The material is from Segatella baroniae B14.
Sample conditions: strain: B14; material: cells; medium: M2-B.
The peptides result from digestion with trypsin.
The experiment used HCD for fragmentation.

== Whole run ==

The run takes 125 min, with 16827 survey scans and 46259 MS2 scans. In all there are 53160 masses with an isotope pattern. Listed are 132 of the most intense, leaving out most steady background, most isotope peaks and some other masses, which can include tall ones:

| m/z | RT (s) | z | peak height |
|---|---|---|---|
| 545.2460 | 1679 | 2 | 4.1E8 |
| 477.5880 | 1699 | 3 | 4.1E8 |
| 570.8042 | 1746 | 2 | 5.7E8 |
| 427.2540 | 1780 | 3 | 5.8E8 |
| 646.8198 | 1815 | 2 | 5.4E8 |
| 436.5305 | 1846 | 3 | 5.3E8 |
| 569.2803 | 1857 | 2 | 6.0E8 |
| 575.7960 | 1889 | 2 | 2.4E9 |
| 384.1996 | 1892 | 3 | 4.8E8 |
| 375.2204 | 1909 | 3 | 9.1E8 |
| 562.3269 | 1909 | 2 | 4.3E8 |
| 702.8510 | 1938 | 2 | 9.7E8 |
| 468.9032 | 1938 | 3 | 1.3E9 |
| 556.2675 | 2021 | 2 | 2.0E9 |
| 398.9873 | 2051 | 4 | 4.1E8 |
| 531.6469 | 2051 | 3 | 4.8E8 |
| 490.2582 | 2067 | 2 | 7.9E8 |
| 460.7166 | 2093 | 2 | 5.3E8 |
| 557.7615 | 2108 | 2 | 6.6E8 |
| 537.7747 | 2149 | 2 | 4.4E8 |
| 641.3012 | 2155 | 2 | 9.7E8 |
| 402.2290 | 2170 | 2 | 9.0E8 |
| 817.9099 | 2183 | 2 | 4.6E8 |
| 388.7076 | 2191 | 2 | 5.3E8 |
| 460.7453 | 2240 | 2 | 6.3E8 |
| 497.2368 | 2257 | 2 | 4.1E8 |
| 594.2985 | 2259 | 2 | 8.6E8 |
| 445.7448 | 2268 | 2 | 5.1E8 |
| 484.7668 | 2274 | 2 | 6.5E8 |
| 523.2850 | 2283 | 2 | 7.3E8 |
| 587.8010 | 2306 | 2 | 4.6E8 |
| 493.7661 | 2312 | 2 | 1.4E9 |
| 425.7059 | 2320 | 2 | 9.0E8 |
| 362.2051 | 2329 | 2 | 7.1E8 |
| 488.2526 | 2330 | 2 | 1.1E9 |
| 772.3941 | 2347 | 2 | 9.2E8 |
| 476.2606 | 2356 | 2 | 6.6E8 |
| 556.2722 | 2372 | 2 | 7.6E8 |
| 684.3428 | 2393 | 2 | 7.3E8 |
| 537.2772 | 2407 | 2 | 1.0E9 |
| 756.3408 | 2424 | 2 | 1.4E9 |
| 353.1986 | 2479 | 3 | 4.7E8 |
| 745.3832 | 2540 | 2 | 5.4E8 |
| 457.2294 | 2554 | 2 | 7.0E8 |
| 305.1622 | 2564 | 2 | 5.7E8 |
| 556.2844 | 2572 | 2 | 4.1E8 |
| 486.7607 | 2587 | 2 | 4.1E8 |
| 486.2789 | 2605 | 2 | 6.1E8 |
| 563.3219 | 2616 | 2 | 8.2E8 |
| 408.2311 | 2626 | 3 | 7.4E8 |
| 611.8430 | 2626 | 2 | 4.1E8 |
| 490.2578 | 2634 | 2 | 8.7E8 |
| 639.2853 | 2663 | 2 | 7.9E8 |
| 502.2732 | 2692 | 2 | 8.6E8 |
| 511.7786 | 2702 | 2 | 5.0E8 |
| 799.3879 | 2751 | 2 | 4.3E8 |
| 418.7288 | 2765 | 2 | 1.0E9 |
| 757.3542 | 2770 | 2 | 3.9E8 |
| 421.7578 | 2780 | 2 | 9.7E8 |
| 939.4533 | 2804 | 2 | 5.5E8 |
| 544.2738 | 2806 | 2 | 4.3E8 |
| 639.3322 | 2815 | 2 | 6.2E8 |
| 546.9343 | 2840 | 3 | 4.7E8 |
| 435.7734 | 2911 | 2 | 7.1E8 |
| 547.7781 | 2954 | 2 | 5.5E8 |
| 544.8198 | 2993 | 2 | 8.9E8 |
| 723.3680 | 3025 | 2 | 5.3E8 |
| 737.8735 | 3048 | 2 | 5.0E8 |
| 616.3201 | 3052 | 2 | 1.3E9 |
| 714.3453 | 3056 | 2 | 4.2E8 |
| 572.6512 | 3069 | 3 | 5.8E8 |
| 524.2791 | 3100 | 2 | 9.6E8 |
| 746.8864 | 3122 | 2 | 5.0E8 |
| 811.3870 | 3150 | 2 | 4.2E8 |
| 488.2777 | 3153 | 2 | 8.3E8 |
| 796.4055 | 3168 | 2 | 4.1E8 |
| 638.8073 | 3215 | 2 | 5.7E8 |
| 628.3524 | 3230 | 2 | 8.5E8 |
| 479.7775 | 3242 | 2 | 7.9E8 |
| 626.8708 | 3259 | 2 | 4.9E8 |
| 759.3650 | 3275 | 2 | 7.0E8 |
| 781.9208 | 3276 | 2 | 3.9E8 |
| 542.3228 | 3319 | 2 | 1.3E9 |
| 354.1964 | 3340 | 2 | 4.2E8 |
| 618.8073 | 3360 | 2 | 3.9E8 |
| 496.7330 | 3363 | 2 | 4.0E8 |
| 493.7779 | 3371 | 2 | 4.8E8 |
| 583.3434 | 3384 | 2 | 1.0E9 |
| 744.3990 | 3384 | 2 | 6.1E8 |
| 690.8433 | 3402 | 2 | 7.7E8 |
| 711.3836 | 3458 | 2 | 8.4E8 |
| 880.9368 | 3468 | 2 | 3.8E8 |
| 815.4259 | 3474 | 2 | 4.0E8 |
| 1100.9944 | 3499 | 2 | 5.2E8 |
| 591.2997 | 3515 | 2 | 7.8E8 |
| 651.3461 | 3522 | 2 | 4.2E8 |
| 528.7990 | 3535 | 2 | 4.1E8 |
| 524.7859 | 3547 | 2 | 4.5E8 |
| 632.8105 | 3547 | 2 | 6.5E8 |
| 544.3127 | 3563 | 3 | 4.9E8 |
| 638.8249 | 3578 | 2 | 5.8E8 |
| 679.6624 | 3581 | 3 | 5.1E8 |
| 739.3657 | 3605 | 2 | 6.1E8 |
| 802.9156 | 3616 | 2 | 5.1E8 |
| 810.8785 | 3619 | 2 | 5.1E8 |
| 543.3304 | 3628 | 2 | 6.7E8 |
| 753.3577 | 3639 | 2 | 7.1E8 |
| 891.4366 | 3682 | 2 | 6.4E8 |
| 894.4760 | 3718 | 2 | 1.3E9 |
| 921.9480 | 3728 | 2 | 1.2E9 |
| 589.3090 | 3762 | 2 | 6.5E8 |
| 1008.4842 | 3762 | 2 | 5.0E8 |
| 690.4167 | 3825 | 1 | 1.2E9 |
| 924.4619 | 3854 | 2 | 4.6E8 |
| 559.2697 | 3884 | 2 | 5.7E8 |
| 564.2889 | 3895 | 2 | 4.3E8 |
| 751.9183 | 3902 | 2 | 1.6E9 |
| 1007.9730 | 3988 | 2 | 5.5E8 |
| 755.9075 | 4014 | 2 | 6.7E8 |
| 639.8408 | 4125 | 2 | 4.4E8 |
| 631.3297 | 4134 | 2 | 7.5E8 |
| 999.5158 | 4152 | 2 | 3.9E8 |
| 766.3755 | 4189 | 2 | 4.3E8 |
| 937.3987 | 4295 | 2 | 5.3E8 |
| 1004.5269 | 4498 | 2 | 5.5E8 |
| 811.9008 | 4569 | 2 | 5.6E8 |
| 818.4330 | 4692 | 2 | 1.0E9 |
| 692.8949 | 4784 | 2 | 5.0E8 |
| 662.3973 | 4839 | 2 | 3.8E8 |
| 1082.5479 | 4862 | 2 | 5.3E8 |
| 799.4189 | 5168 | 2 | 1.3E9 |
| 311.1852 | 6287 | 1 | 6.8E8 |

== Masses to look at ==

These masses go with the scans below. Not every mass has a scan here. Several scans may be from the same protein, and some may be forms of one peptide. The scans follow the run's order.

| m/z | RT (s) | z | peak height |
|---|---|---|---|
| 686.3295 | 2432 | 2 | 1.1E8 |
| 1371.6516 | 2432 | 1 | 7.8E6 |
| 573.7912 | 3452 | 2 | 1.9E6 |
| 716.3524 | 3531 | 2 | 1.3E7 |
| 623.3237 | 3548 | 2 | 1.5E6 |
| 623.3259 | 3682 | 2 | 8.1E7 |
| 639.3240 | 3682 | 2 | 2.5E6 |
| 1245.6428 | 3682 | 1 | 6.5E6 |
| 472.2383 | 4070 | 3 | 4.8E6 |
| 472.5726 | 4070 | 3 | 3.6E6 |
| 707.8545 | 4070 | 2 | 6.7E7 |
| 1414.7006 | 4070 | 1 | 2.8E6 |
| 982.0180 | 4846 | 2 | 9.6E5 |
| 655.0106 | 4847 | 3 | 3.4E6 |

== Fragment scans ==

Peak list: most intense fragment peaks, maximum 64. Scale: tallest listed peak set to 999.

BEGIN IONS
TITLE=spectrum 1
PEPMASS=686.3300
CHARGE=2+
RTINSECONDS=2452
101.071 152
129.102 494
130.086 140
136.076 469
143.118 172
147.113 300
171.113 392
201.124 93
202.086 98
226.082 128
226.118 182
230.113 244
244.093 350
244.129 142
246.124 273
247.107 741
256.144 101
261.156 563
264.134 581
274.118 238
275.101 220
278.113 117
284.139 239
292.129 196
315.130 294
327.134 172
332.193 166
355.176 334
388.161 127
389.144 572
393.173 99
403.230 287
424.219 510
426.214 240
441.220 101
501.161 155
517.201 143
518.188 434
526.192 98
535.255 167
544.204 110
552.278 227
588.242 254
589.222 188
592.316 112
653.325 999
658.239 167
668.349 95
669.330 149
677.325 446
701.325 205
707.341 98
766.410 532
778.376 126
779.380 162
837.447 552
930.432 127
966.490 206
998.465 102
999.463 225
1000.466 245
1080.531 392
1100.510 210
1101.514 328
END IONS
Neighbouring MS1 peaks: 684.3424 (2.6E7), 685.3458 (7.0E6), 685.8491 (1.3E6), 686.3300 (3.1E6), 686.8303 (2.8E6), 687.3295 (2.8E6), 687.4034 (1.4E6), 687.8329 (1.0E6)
Annotation: 101.071 = a1; 129.102 = y1-H2O; 130.086 = y1-NH3; 136.076 = imm(Y); 147.113 = y1; 226.082 = int(NE-H2O); 230.113 = int(TQ); 244.093 = int(NE); 244.129 = y2-NH3; 261.156 = y2; 264.134 = a2; 274.118 = b2-H2O; 275.101 = b2-NH3; 278.113 = int(YN); 292.129 = b2; 315.130 = int(NEA); 388.161 = b3-H2O; 389.144 = b3-NH3; 424.219 = y3; 517.201 = b4-H2O; 518.188 = b4-NH3; 535.255 = y4-NH3; 552.278 = y4; 588.242 = b5-H2O; 589.222 = b5-NH3; 653.325 = y5; 677.325 = precursor-H2O++; 701.325 = b6-H2O; 766.410 = y6; 837.447 = y7; 930.432 = b8-H2O; 966.490 = y8; 1080.531 = y9
Sequence: QYNEAITQYNK
ID confidence: confident, 99%
Close rivals: nothing close
Protein: TPR domain protein (PBR_1107, D8E017, Segatella baroniae)

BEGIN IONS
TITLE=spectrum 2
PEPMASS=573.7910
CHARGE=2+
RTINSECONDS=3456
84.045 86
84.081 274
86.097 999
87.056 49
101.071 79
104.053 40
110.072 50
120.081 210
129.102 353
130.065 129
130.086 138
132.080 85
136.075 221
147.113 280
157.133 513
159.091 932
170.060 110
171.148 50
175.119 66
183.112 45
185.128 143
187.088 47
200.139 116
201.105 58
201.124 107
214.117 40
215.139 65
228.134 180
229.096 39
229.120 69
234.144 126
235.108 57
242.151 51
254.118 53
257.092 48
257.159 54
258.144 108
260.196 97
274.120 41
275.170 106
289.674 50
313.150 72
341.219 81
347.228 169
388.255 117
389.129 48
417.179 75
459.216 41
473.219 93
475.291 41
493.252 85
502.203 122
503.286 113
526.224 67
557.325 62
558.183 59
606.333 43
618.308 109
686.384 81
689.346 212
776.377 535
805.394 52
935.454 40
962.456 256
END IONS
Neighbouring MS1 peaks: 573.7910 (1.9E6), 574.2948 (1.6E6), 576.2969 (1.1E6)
Annotation: 84.045 = imm(Q-NH3); 84.081 = imm(K-NH3); 86.097 = imm(L/I); 101.071 = imm(Q); 129.102 = y1-H2O; 130.086 = y1-NH3; 147.113 = y1; 157.133 = a2; 159.091 = imm(W); 185.128 = b2; 201.124 = int(DL-CO); 229.120 = int(DL); 242.151 = int(LQ); 257.159 = y2-H2O; 258.144 = y2-NH3; 274.120 = int(WS); 275.170 = y2; 388.255 = y3; 389.129 = int(SADD); 473.219 = y8-NH3++; 503.286 = y4; 618.308 = y5; 689.346 = y6; 776.377 = y7; 962.456 = y8
Sequence: ALWSADDLQK
ID confidence: confident, 99%
Close rivals: nothing close
Protein: TPR domain protein (PBR_1107, D8E017, Segatella baroniae)

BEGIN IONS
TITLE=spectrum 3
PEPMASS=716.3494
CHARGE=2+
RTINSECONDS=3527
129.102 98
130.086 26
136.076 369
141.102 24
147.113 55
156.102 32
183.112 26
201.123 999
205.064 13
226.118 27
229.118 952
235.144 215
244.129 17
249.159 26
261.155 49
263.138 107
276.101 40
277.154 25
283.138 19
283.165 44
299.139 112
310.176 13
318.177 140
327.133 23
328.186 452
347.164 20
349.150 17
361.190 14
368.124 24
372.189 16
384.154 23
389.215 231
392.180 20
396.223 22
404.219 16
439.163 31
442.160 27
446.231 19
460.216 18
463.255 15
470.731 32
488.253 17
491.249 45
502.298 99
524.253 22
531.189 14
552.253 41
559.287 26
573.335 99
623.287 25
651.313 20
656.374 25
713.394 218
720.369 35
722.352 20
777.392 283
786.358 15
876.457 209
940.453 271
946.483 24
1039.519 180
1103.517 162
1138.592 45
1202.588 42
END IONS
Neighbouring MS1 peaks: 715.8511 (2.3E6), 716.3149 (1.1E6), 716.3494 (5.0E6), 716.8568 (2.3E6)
Annotation: 129.102 = y1-H2O; 130.086 = y1-NH3; 136.076 = imm(Y); 147.113 = y1; 201.123 = a2; 205.064 = int(GM[Oxidation]); 229.118 = b2; 235.144 = int(VY-CO); 244.129 = y2-NH3; 261.155 = y2; 263.138 = int(VY); 276.101 = int(GM[Oxidation]A); 299.139 = int(YY-CO); 310.176 = b3-H2O; 318.177 = y3; 327.133 = int(YY); 328.186 = b3; 368.124 = int(YGM[Oxidation]); 372.189 = y4-NH3; 384.154 = int(YYG); 389.215 = y4; 439.163 = int(YGM[Oxidation]A); 463.255 = a4; 470.731 = y9++; 491.249 = b4; 502.298 = y5; 531.189 = int(YYGM[Oxidation]); 573.335 = y6; 656.374 = y7-CH4SO; 713.394 = y8-CH4SO; 720.369 = y7; 777.392 = y8; 876.457 = y9-CH4SO; 940.453 = y9; 1039.519 = y10-CH4SO; 1103.517 = y10; 1138.592 = y11-CH4SO; 1202.588 = y11
Sequence: DIVYYGM[Oxidation]ALAGNK isolated at M+1
ID confidence: confident, 99%
Close rivals: nothing close
Protein: TPR domain protein (PBR_1107, D8E017, Segatella baroniae)

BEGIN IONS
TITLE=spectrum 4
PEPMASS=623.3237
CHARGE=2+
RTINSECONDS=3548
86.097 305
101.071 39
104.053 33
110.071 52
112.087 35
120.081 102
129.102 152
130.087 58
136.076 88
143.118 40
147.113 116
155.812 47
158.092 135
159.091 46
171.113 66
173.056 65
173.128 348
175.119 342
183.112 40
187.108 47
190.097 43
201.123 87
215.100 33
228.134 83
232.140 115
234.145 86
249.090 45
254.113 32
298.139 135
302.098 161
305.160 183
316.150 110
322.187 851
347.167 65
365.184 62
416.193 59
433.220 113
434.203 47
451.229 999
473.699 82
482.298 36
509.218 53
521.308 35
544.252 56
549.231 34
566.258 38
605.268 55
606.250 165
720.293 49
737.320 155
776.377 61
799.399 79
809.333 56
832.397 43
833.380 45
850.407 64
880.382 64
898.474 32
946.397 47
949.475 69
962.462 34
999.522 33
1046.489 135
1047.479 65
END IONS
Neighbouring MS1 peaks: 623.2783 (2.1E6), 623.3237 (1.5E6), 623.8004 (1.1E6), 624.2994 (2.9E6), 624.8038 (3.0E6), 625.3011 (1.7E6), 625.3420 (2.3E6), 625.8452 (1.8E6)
Relative to scan 2, this peptide measures about 99.07 Da heavier. Shared peaks include that scan's y1, y7 and y8.
Annotation: 86.097 = imm(L/I); 101.071 = imm(Q); 129.102 = y1-H2O; 130.087 = y1-NH3; 143.118 = a2; 147.113 = y1; 159.091 = imm(W); 171.113 = b2; 776.377 = y7; 962.462 = y8
Sequence: VALWSADDLQK
ID confidence: fairly confident, 90%
Close rivals: nothing close
Protein: TPR domain protein (PBR_1107, D8E017, Segatella baroniae)

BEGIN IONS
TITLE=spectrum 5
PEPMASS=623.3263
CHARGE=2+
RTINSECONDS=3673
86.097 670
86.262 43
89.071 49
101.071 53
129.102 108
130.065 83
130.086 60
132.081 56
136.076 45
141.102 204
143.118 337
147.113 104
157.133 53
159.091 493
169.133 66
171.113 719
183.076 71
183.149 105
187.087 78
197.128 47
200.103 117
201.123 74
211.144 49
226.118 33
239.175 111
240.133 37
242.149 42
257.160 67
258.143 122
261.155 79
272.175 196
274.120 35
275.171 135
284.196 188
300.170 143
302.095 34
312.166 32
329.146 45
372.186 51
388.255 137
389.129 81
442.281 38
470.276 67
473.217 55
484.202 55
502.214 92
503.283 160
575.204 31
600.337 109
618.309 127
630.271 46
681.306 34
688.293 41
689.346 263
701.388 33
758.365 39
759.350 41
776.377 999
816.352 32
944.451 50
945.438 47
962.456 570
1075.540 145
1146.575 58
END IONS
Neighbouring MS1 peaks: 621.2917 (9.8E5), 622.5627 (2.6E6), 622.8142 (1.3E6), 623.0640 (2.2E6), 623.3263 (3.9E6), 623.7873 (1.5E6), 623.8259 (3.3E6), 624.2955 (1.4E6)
The same precursor as scan 4, but 2 min later. Recurring here: scan 4's b2, y1, y7 and y8.
Annotation: 86.097 = imm(L/I); 101.071 = imm(Q); 129.102 = y1-H2O; 130.086 = y1-NH3; 143.118 = a2; 147.113 = y1; 159.091 = imm(W); 171.113 = b2; 242.149 = int(LQ); 257.160 = y2-H2O; 258.143 = y2-NH3; 272.175 = int(LW-CO); 274.120 = int(WS); 275.171 = y2; 284.196 = b3; 300.170 = int(LW); 302.095 = int(ADD); 388.255 = y3; 389.129 = int(SADD); 442.281 = a4; 470.276 = b4; 473.217 = y8-NH3++; 503.283 = y4; 618.309 = y5; 689.346 = y6; 758.365 = y7-H2O; 759.350 = y7-NH3; 776.377 = y7; 944.451 = y8-H2O; 945.438 = y8-NH3; 962.456 = y8; 1075.540 = y9; 1146.575 = y10
Sequence: VALWSADDLQK
ID confidence: confident, 99%
Close rivals: nothing close
Protein: TPR domain protein (PBR_1107, D8E017, Segatella baroniae)

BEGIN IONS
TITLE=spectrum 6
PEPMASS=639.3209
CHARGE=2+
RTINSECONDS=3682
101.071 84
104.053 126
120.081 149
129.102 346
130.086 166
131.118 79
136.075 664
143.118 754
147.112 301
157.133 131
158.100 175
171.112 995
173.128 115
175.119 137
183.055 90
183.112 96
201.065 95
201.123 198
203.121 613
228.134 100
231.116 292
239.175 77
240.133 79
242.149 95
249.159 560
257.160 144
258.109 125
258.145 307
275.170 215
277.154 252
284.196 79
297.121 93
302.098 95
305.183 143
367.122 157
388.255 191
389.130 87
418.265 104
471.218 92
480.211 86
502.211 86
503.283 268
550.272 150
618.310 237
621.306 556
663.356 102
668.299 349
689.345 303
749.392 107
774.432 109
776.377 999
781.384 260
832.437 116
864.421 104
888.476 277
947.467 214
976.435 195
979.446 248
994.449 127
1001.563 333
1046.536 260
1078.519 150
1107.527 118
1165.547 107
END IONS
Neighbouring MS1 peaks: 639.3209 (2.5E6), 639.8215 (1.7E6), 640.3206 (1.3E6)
Compared with scan 5, the neutral mass is about 31.99 Da heavier. The peaks in common include that scan's b3, y1, y2, y3, y4, y5, y6 and y7. Shifted by that mass: scan 5's y8 to 994.449, y9 to 1107.527.
Annotation: 101.071 = imm(Q); 129.102 = y1-H2O; 130.086 = y1-NH3; 143.118 = a2; 147.112 = y1; 171.112 = b2; 257.160 = y2-H2O; 258.145 = y2-NH3; 275.170 = y2; 284.196 = b3; 302.098 = int(ADD); 388.255 = y3; 389.130 = int(SADD); 503.283 = y4; 618.310 = y5; 689.345 = y6; 776.377 = y7; 976.435 = y8-H2O; 994.449 = y8; 1107.527 = y9
Sequence: VALW[Dioxidation]SADDLQK
ID confidence: fairly confident, 90%
Close rivals: nothing close
Protein: TPR domain protein (PBR_1107, D8E017, Segatella baroniae)

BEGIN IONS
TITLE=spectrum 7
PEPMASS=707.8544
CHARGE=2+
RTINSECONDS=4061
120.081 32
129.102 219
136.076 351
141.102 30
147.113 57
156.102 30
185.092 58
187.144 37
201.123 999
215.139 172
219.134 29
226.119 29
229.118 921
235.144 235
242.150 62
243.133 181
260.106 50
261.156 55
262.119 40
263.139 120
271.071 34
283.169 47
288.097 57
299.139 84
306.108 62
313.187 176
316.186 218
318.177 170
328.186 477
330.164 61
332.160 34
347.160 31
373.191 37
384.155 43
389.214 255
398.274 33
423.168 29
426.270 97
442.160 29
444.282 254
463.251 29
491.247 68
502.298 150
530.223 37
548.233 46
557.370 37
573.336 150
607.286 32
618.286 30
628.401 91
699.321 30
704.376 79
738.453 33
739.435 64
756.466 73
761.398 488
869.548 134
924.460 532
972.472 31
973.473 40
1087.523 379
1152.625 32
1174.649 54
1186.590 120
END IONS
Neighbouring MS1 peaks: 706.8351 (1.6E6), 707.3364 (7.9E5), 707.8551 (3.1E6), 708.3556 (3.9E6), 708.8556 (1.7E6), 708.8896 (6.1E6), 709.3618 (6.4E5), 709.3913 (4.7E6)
Annotation: 129.102 = y1-H2O; 136.076 = imm(Y); 147.113 = y1; 201.123 = a2; 229.118 = b2; 235.144 = int(VY-CO); 242.150 = int(LAG); 260.106 = int(GMA); 261.156 = y2; 263.139 = int(VY); 313.187 = int(ALAG); 318.177 = y3; 328.186 = b3; 373.191 = int(GMAL); 384.155 = int(YYG); 389.214 = y4; 423.168 = int(YGMA); 463.251 = a4; 491.247 = b4; 502.298 = y5; 573.336 = y6; 704.376 = y7; 761.398 = y8; 924.460 = y9; 1087.523 = y10; 1186.590 = y11
Sequence: DIVYYGMALAGNK
ID confidence: confident, 99%
Close rivals: nothing close
Protein: TPR domain protein (PBR_1107, D8E017, Segatella baroniae)

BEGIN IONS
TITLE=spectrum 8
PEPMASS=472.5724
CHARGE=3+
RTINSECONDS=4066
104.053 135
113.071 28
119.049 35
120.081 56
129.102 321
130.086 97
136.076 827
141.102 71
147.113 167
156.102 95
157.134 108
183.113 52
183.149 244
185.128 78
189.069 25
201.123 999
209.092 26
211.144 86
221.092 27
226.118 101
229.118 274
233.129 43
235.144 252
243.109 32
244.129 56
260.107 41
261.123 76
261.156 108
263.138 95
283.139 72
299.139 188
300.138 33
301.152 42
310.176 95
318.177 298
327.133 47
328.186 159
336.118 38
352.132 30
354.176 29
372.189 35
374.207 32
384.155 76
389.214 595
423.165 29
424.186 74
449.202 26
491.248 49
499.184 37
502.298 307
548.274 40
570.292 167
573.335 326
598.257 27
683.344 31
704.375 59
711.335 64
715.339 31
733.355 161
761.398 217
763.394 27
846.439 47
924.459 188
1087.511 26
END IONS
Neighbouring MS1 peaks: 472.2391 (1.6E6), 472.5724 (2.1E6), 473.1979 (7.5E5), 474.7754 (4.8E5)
Annotation: 104.053 = imm(M); 129.102 = y1-H2O; 130.086 = y1-NH3; 136.076 = imm(Y); 147.113 = y1; 157.134 = int(AL-CO); 185.128 = int(AL); 189.069 = int(GM); 201.123 = a2; 221.092 = int(YG); 229.118 = b2; 235.144 = int(VY-CO); 243.109 = int(AGN); 244.129 = y2-NH3; 260.107 = int(GMA); 261.156 = y2; 263.138 = int(VY); 299.139 = int(YY-CO); 301.152 = y3-NH3; 310.176 = b3-H2O; 318.177 = y3; 327.133 = int(YY); 328.186 = b3; 352.132 = int(YGM); 372.189 = y4-NH3; 384.155 = int(YYG); 389.214 = y4; 491.248 = b4; 502.298 = y5; 573.335 = y6; 683.344 = a6; 704.375 = y7; 711.335 = b6; 761.398 = y8; 924.459 = y9
Sequence: DIVYYGMALAGNK isolated at M+1
ID confidence: confident, 99%
Close rivals: nothing close
Protein: TPR domain protein (PBR_1107, D8E017, Segatella baroniae)

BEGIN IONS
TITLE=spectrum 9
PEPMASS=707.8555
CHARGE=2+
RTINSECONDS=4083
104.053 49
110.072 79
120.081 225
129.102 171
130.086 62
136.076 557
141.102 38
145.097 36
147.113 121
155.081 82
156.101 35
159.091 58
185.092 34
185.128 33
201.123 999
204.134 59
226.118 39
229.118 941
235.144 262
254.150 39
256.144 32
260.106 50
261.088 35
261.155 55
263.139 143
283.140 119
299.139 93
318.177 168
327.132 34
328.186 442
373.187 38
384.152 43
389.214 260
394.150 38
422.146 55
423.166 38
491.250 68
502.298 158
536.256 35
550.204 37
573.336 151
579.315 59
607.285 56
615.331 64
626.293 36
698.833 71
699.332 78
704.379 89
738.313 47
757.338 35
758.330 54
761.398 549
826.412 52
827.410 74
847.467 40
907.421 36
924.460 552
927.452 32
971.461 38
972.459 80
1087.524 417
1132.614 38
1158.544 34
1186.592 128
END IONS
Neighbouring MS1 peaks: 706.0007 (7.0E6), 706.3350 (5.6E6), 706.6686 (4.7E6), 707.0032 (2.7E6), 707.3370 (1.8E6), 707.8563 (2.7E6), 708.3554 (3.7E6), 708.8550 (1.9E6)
The same precursor as scan 7 and at about the same time. Recurring here: that scan's y4, y5, y6, y7, y8, y9, y10 and y11.
Annotation: 104.053 = imm(M); 129.102 = y1-H2O; 130.086 = y1-NH3; 136.076 = imm(Y); 147.113 = y1; 185.128 = int(AL); 201.123 = a2; 229.118 = b2; 235.144 = int(VY-CO); 260.106 = int(GMA); 261.155 = y2; 263.139 = int(VY); 299.139 = int(YY-CO); 318.177 = y3; 327.132 = int(YY); 328.186 = b3; 373.187 = int(GMAL); 389.214 = y4; 423.166 = int(YGMA); 491.250 = b4; 502.298 = y5; 573.336 = y6; 704.379 = y7; 761.398 = y8; 924.460 = y9; 1087.524 = y10; 1186.592 = y11
Sequence: DIVYYGMALAGNK
ID confidence: confident, 99%
Close rivals: nothing close
Protein: TPR domain protein (PBR_1107, D8E017, Segatella baroniae)

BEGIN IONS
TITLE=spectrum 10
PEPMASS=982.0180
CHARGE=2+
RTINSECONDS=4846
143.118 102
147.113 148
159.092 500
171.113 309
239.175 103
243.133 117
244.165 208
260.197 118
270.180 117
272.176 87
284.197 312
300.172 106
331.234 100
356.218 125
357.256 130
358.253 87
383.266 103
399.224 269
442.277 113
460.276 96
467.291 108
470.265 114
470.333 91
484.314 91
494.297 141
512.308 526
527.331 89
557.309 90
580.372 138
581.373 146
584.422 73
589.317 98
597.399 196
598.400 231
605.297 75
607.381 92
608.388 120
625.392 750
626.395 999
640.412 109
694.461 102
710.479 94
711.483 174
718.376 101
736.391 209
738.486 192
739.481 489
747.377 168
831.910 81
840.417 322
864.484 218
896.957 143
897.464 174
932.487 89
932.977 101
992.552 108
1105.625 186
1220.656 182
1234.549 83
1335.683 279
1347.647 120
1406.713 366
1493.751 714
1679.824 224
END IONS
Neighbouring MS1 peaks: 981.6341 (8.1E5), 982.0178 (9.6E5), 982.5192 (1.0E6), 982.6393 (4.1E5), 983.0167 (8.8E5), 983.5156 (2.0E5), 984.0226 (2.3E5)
Relative to scan 5, the neutral mass is about 717.38 Da heavier. The peaks in common include scan 5's b2, b3 and y1. Moved by the same mass: that scan's y2 to 992.552 (y8 here), y3 to 1105.625 (y9 here), y4 to 1220.656 (y10 here), y5 to 1335.683 (y11 here), y6 to 1406.713 (y12 here).
Annotation: 143.118 = a2; 147.113 = y1; 159.092 = imm(W); 171.113 = b2; 260.197 = y2; 272.176 = int(LW-CO); 284.197 = b3; 300.172 = int(LW); 331.234 = y3; 460.276 = y4; 557.309 = b5; 589.317 = y5; 718.376 = y6-H2O; 736.391 = y6; 747.377 = y13++; 831.910 = y14-NH3++; 840.417 = y14++; 864.484 = y7; 896.957 = y15++; 897.464 = y15++ 13C; 932.487 = y16++; 992.552 = y8; 1105.625 = y9; 1220.656 = y10; 1335.683 = y11; 1406.713 = y12; 1493.751 = y13; 1679.824 = y14
Sequence: VALWSADDLQKFEEAIK
ID confidence: fairly confident, 90%
Close rivals: nothing close
Protein: TPR domain protein (PBR_1107, D8E017, Segatella baroniae)

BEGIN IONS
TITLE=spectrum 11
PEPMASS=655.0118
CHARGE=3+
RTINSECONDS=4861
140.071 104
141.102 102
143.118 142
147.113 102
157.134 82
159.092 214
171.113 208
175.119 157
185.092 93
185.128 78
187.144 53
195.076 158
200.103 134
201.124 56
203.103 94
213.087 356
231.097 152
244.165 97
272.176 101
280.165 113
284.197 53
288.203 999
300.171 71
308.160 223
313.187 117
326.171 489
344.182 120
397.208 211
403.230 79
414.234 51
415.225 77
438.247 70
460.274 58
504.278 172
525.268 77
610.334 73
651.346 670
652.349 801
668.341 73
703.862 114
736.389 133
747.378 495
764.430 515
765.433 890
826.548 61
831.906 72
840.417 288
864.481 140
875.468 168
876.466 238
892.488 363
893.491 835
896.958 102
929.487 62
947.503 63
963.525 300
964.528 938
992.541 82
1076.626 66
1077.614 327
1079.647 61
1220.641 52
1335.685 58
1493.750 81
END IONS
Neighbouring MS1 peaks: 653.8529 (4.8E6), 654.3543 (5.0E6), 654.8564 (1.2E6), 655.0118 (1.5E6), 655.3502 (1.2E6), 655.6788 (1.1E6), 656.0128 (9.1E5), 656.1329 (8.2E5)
Same neutral mass as scan 10, at another charge and at about the same time. Recurring here: scan 10's y7, y8, y10, y11, y13, y13++, y14++ and y15++.
Annotation: 143.118 = a2; 147.113 = y1; 159.092 = imm(W); 171.113 = b2; 284.197 = b3; 460.274 = y4; 610.334 = b6-H2O; 668.341 = y11++; 703.862 = y12++; 736.389 = y6; 747.378 = y13++; 831.906 = y14-NH3++; 840.417 = y14++; 864.481 = y7; 896.958 = y15++; 992.541 = y8; 1220.641 = y10; 1335.685 = y11; 1493.750 = y13
Sequence: VALWSADDLQKFEEAIK
ID confidence: confident, 99%
Close rivals: nothing close
Protein: TPR domain protein (PBR_1107, D8E017, Segatella baroniae)
Probable second peptide in the scan: ETLAQIFTDIR (2+), giving 175.119 = y1; 231.097 = b2; 288.203 = y2; 344.182 = b3; 403.230 = y3; 504.278 = y4; 651.346 = y5; 764.430 = y6; 892.488 = y7; 963.525 = y8

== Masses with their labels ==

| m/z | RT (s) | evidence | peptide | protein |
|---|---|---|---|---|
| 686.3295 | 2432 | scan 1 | QYNEAITQYNK | TPR domain protein (D8E017) |
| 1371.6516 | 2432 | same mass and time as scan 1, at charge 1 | QYNEAITQYNK | TPR domain protein (D8E017) |
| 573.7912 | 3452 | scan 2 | ALWSADDLQK | TPR domain protein (D8E017) |
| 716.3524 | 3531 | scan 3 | DIVYYGM[Oxidation]ALAGNK isolated at M+1 | TPR domain protein (D8E017) |
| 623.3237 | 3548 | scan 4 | VALWSADDLQK | TPR domain protein (D8E017) |
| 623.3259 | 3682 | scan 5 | VALWSADDLQK | TPR domain protein (D8E017) |
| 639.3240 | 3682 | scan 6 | VALW[Dioxidation]SADDLQK | TPR domain protein (D8E017) |
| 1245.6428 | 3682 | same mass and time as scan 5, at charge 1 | VALWSADDLQK | TPR domain protein (D8E017) |
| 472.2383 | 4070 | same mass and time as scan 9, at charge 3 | DIVYYGMALAGNK | TPR domain protein (D8E017) |
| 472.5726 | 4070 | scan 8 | DIVYYGMALAGNK isolated at M+1 | TPR domain protein (D8E017) |
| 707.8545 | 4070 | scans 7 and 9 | DIVYYGMALAGNK | TPR domain protein (D8E017) |
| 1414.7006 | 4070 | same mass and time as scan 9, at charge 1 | DIVYYGMALAGNK | TPR domain protein (D8E017) |
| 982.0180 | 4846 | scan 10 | VALWSADDLQKFEEAIK | TPR domain protein (D8E017) |
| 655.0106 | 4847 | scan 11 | VALWSADDLQKFEEAIK | TPR domain protein (D8E017) |

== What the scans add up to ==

- Scans 1, 2, 3, 4, 5, 6, 7, 8, 9, 10 and 11: 5 peptides of TPR domain protein (PBR_1107, D8E017, Segatella baroniae). These scans cover residues 227-243 and 260-283 of its 466 residues.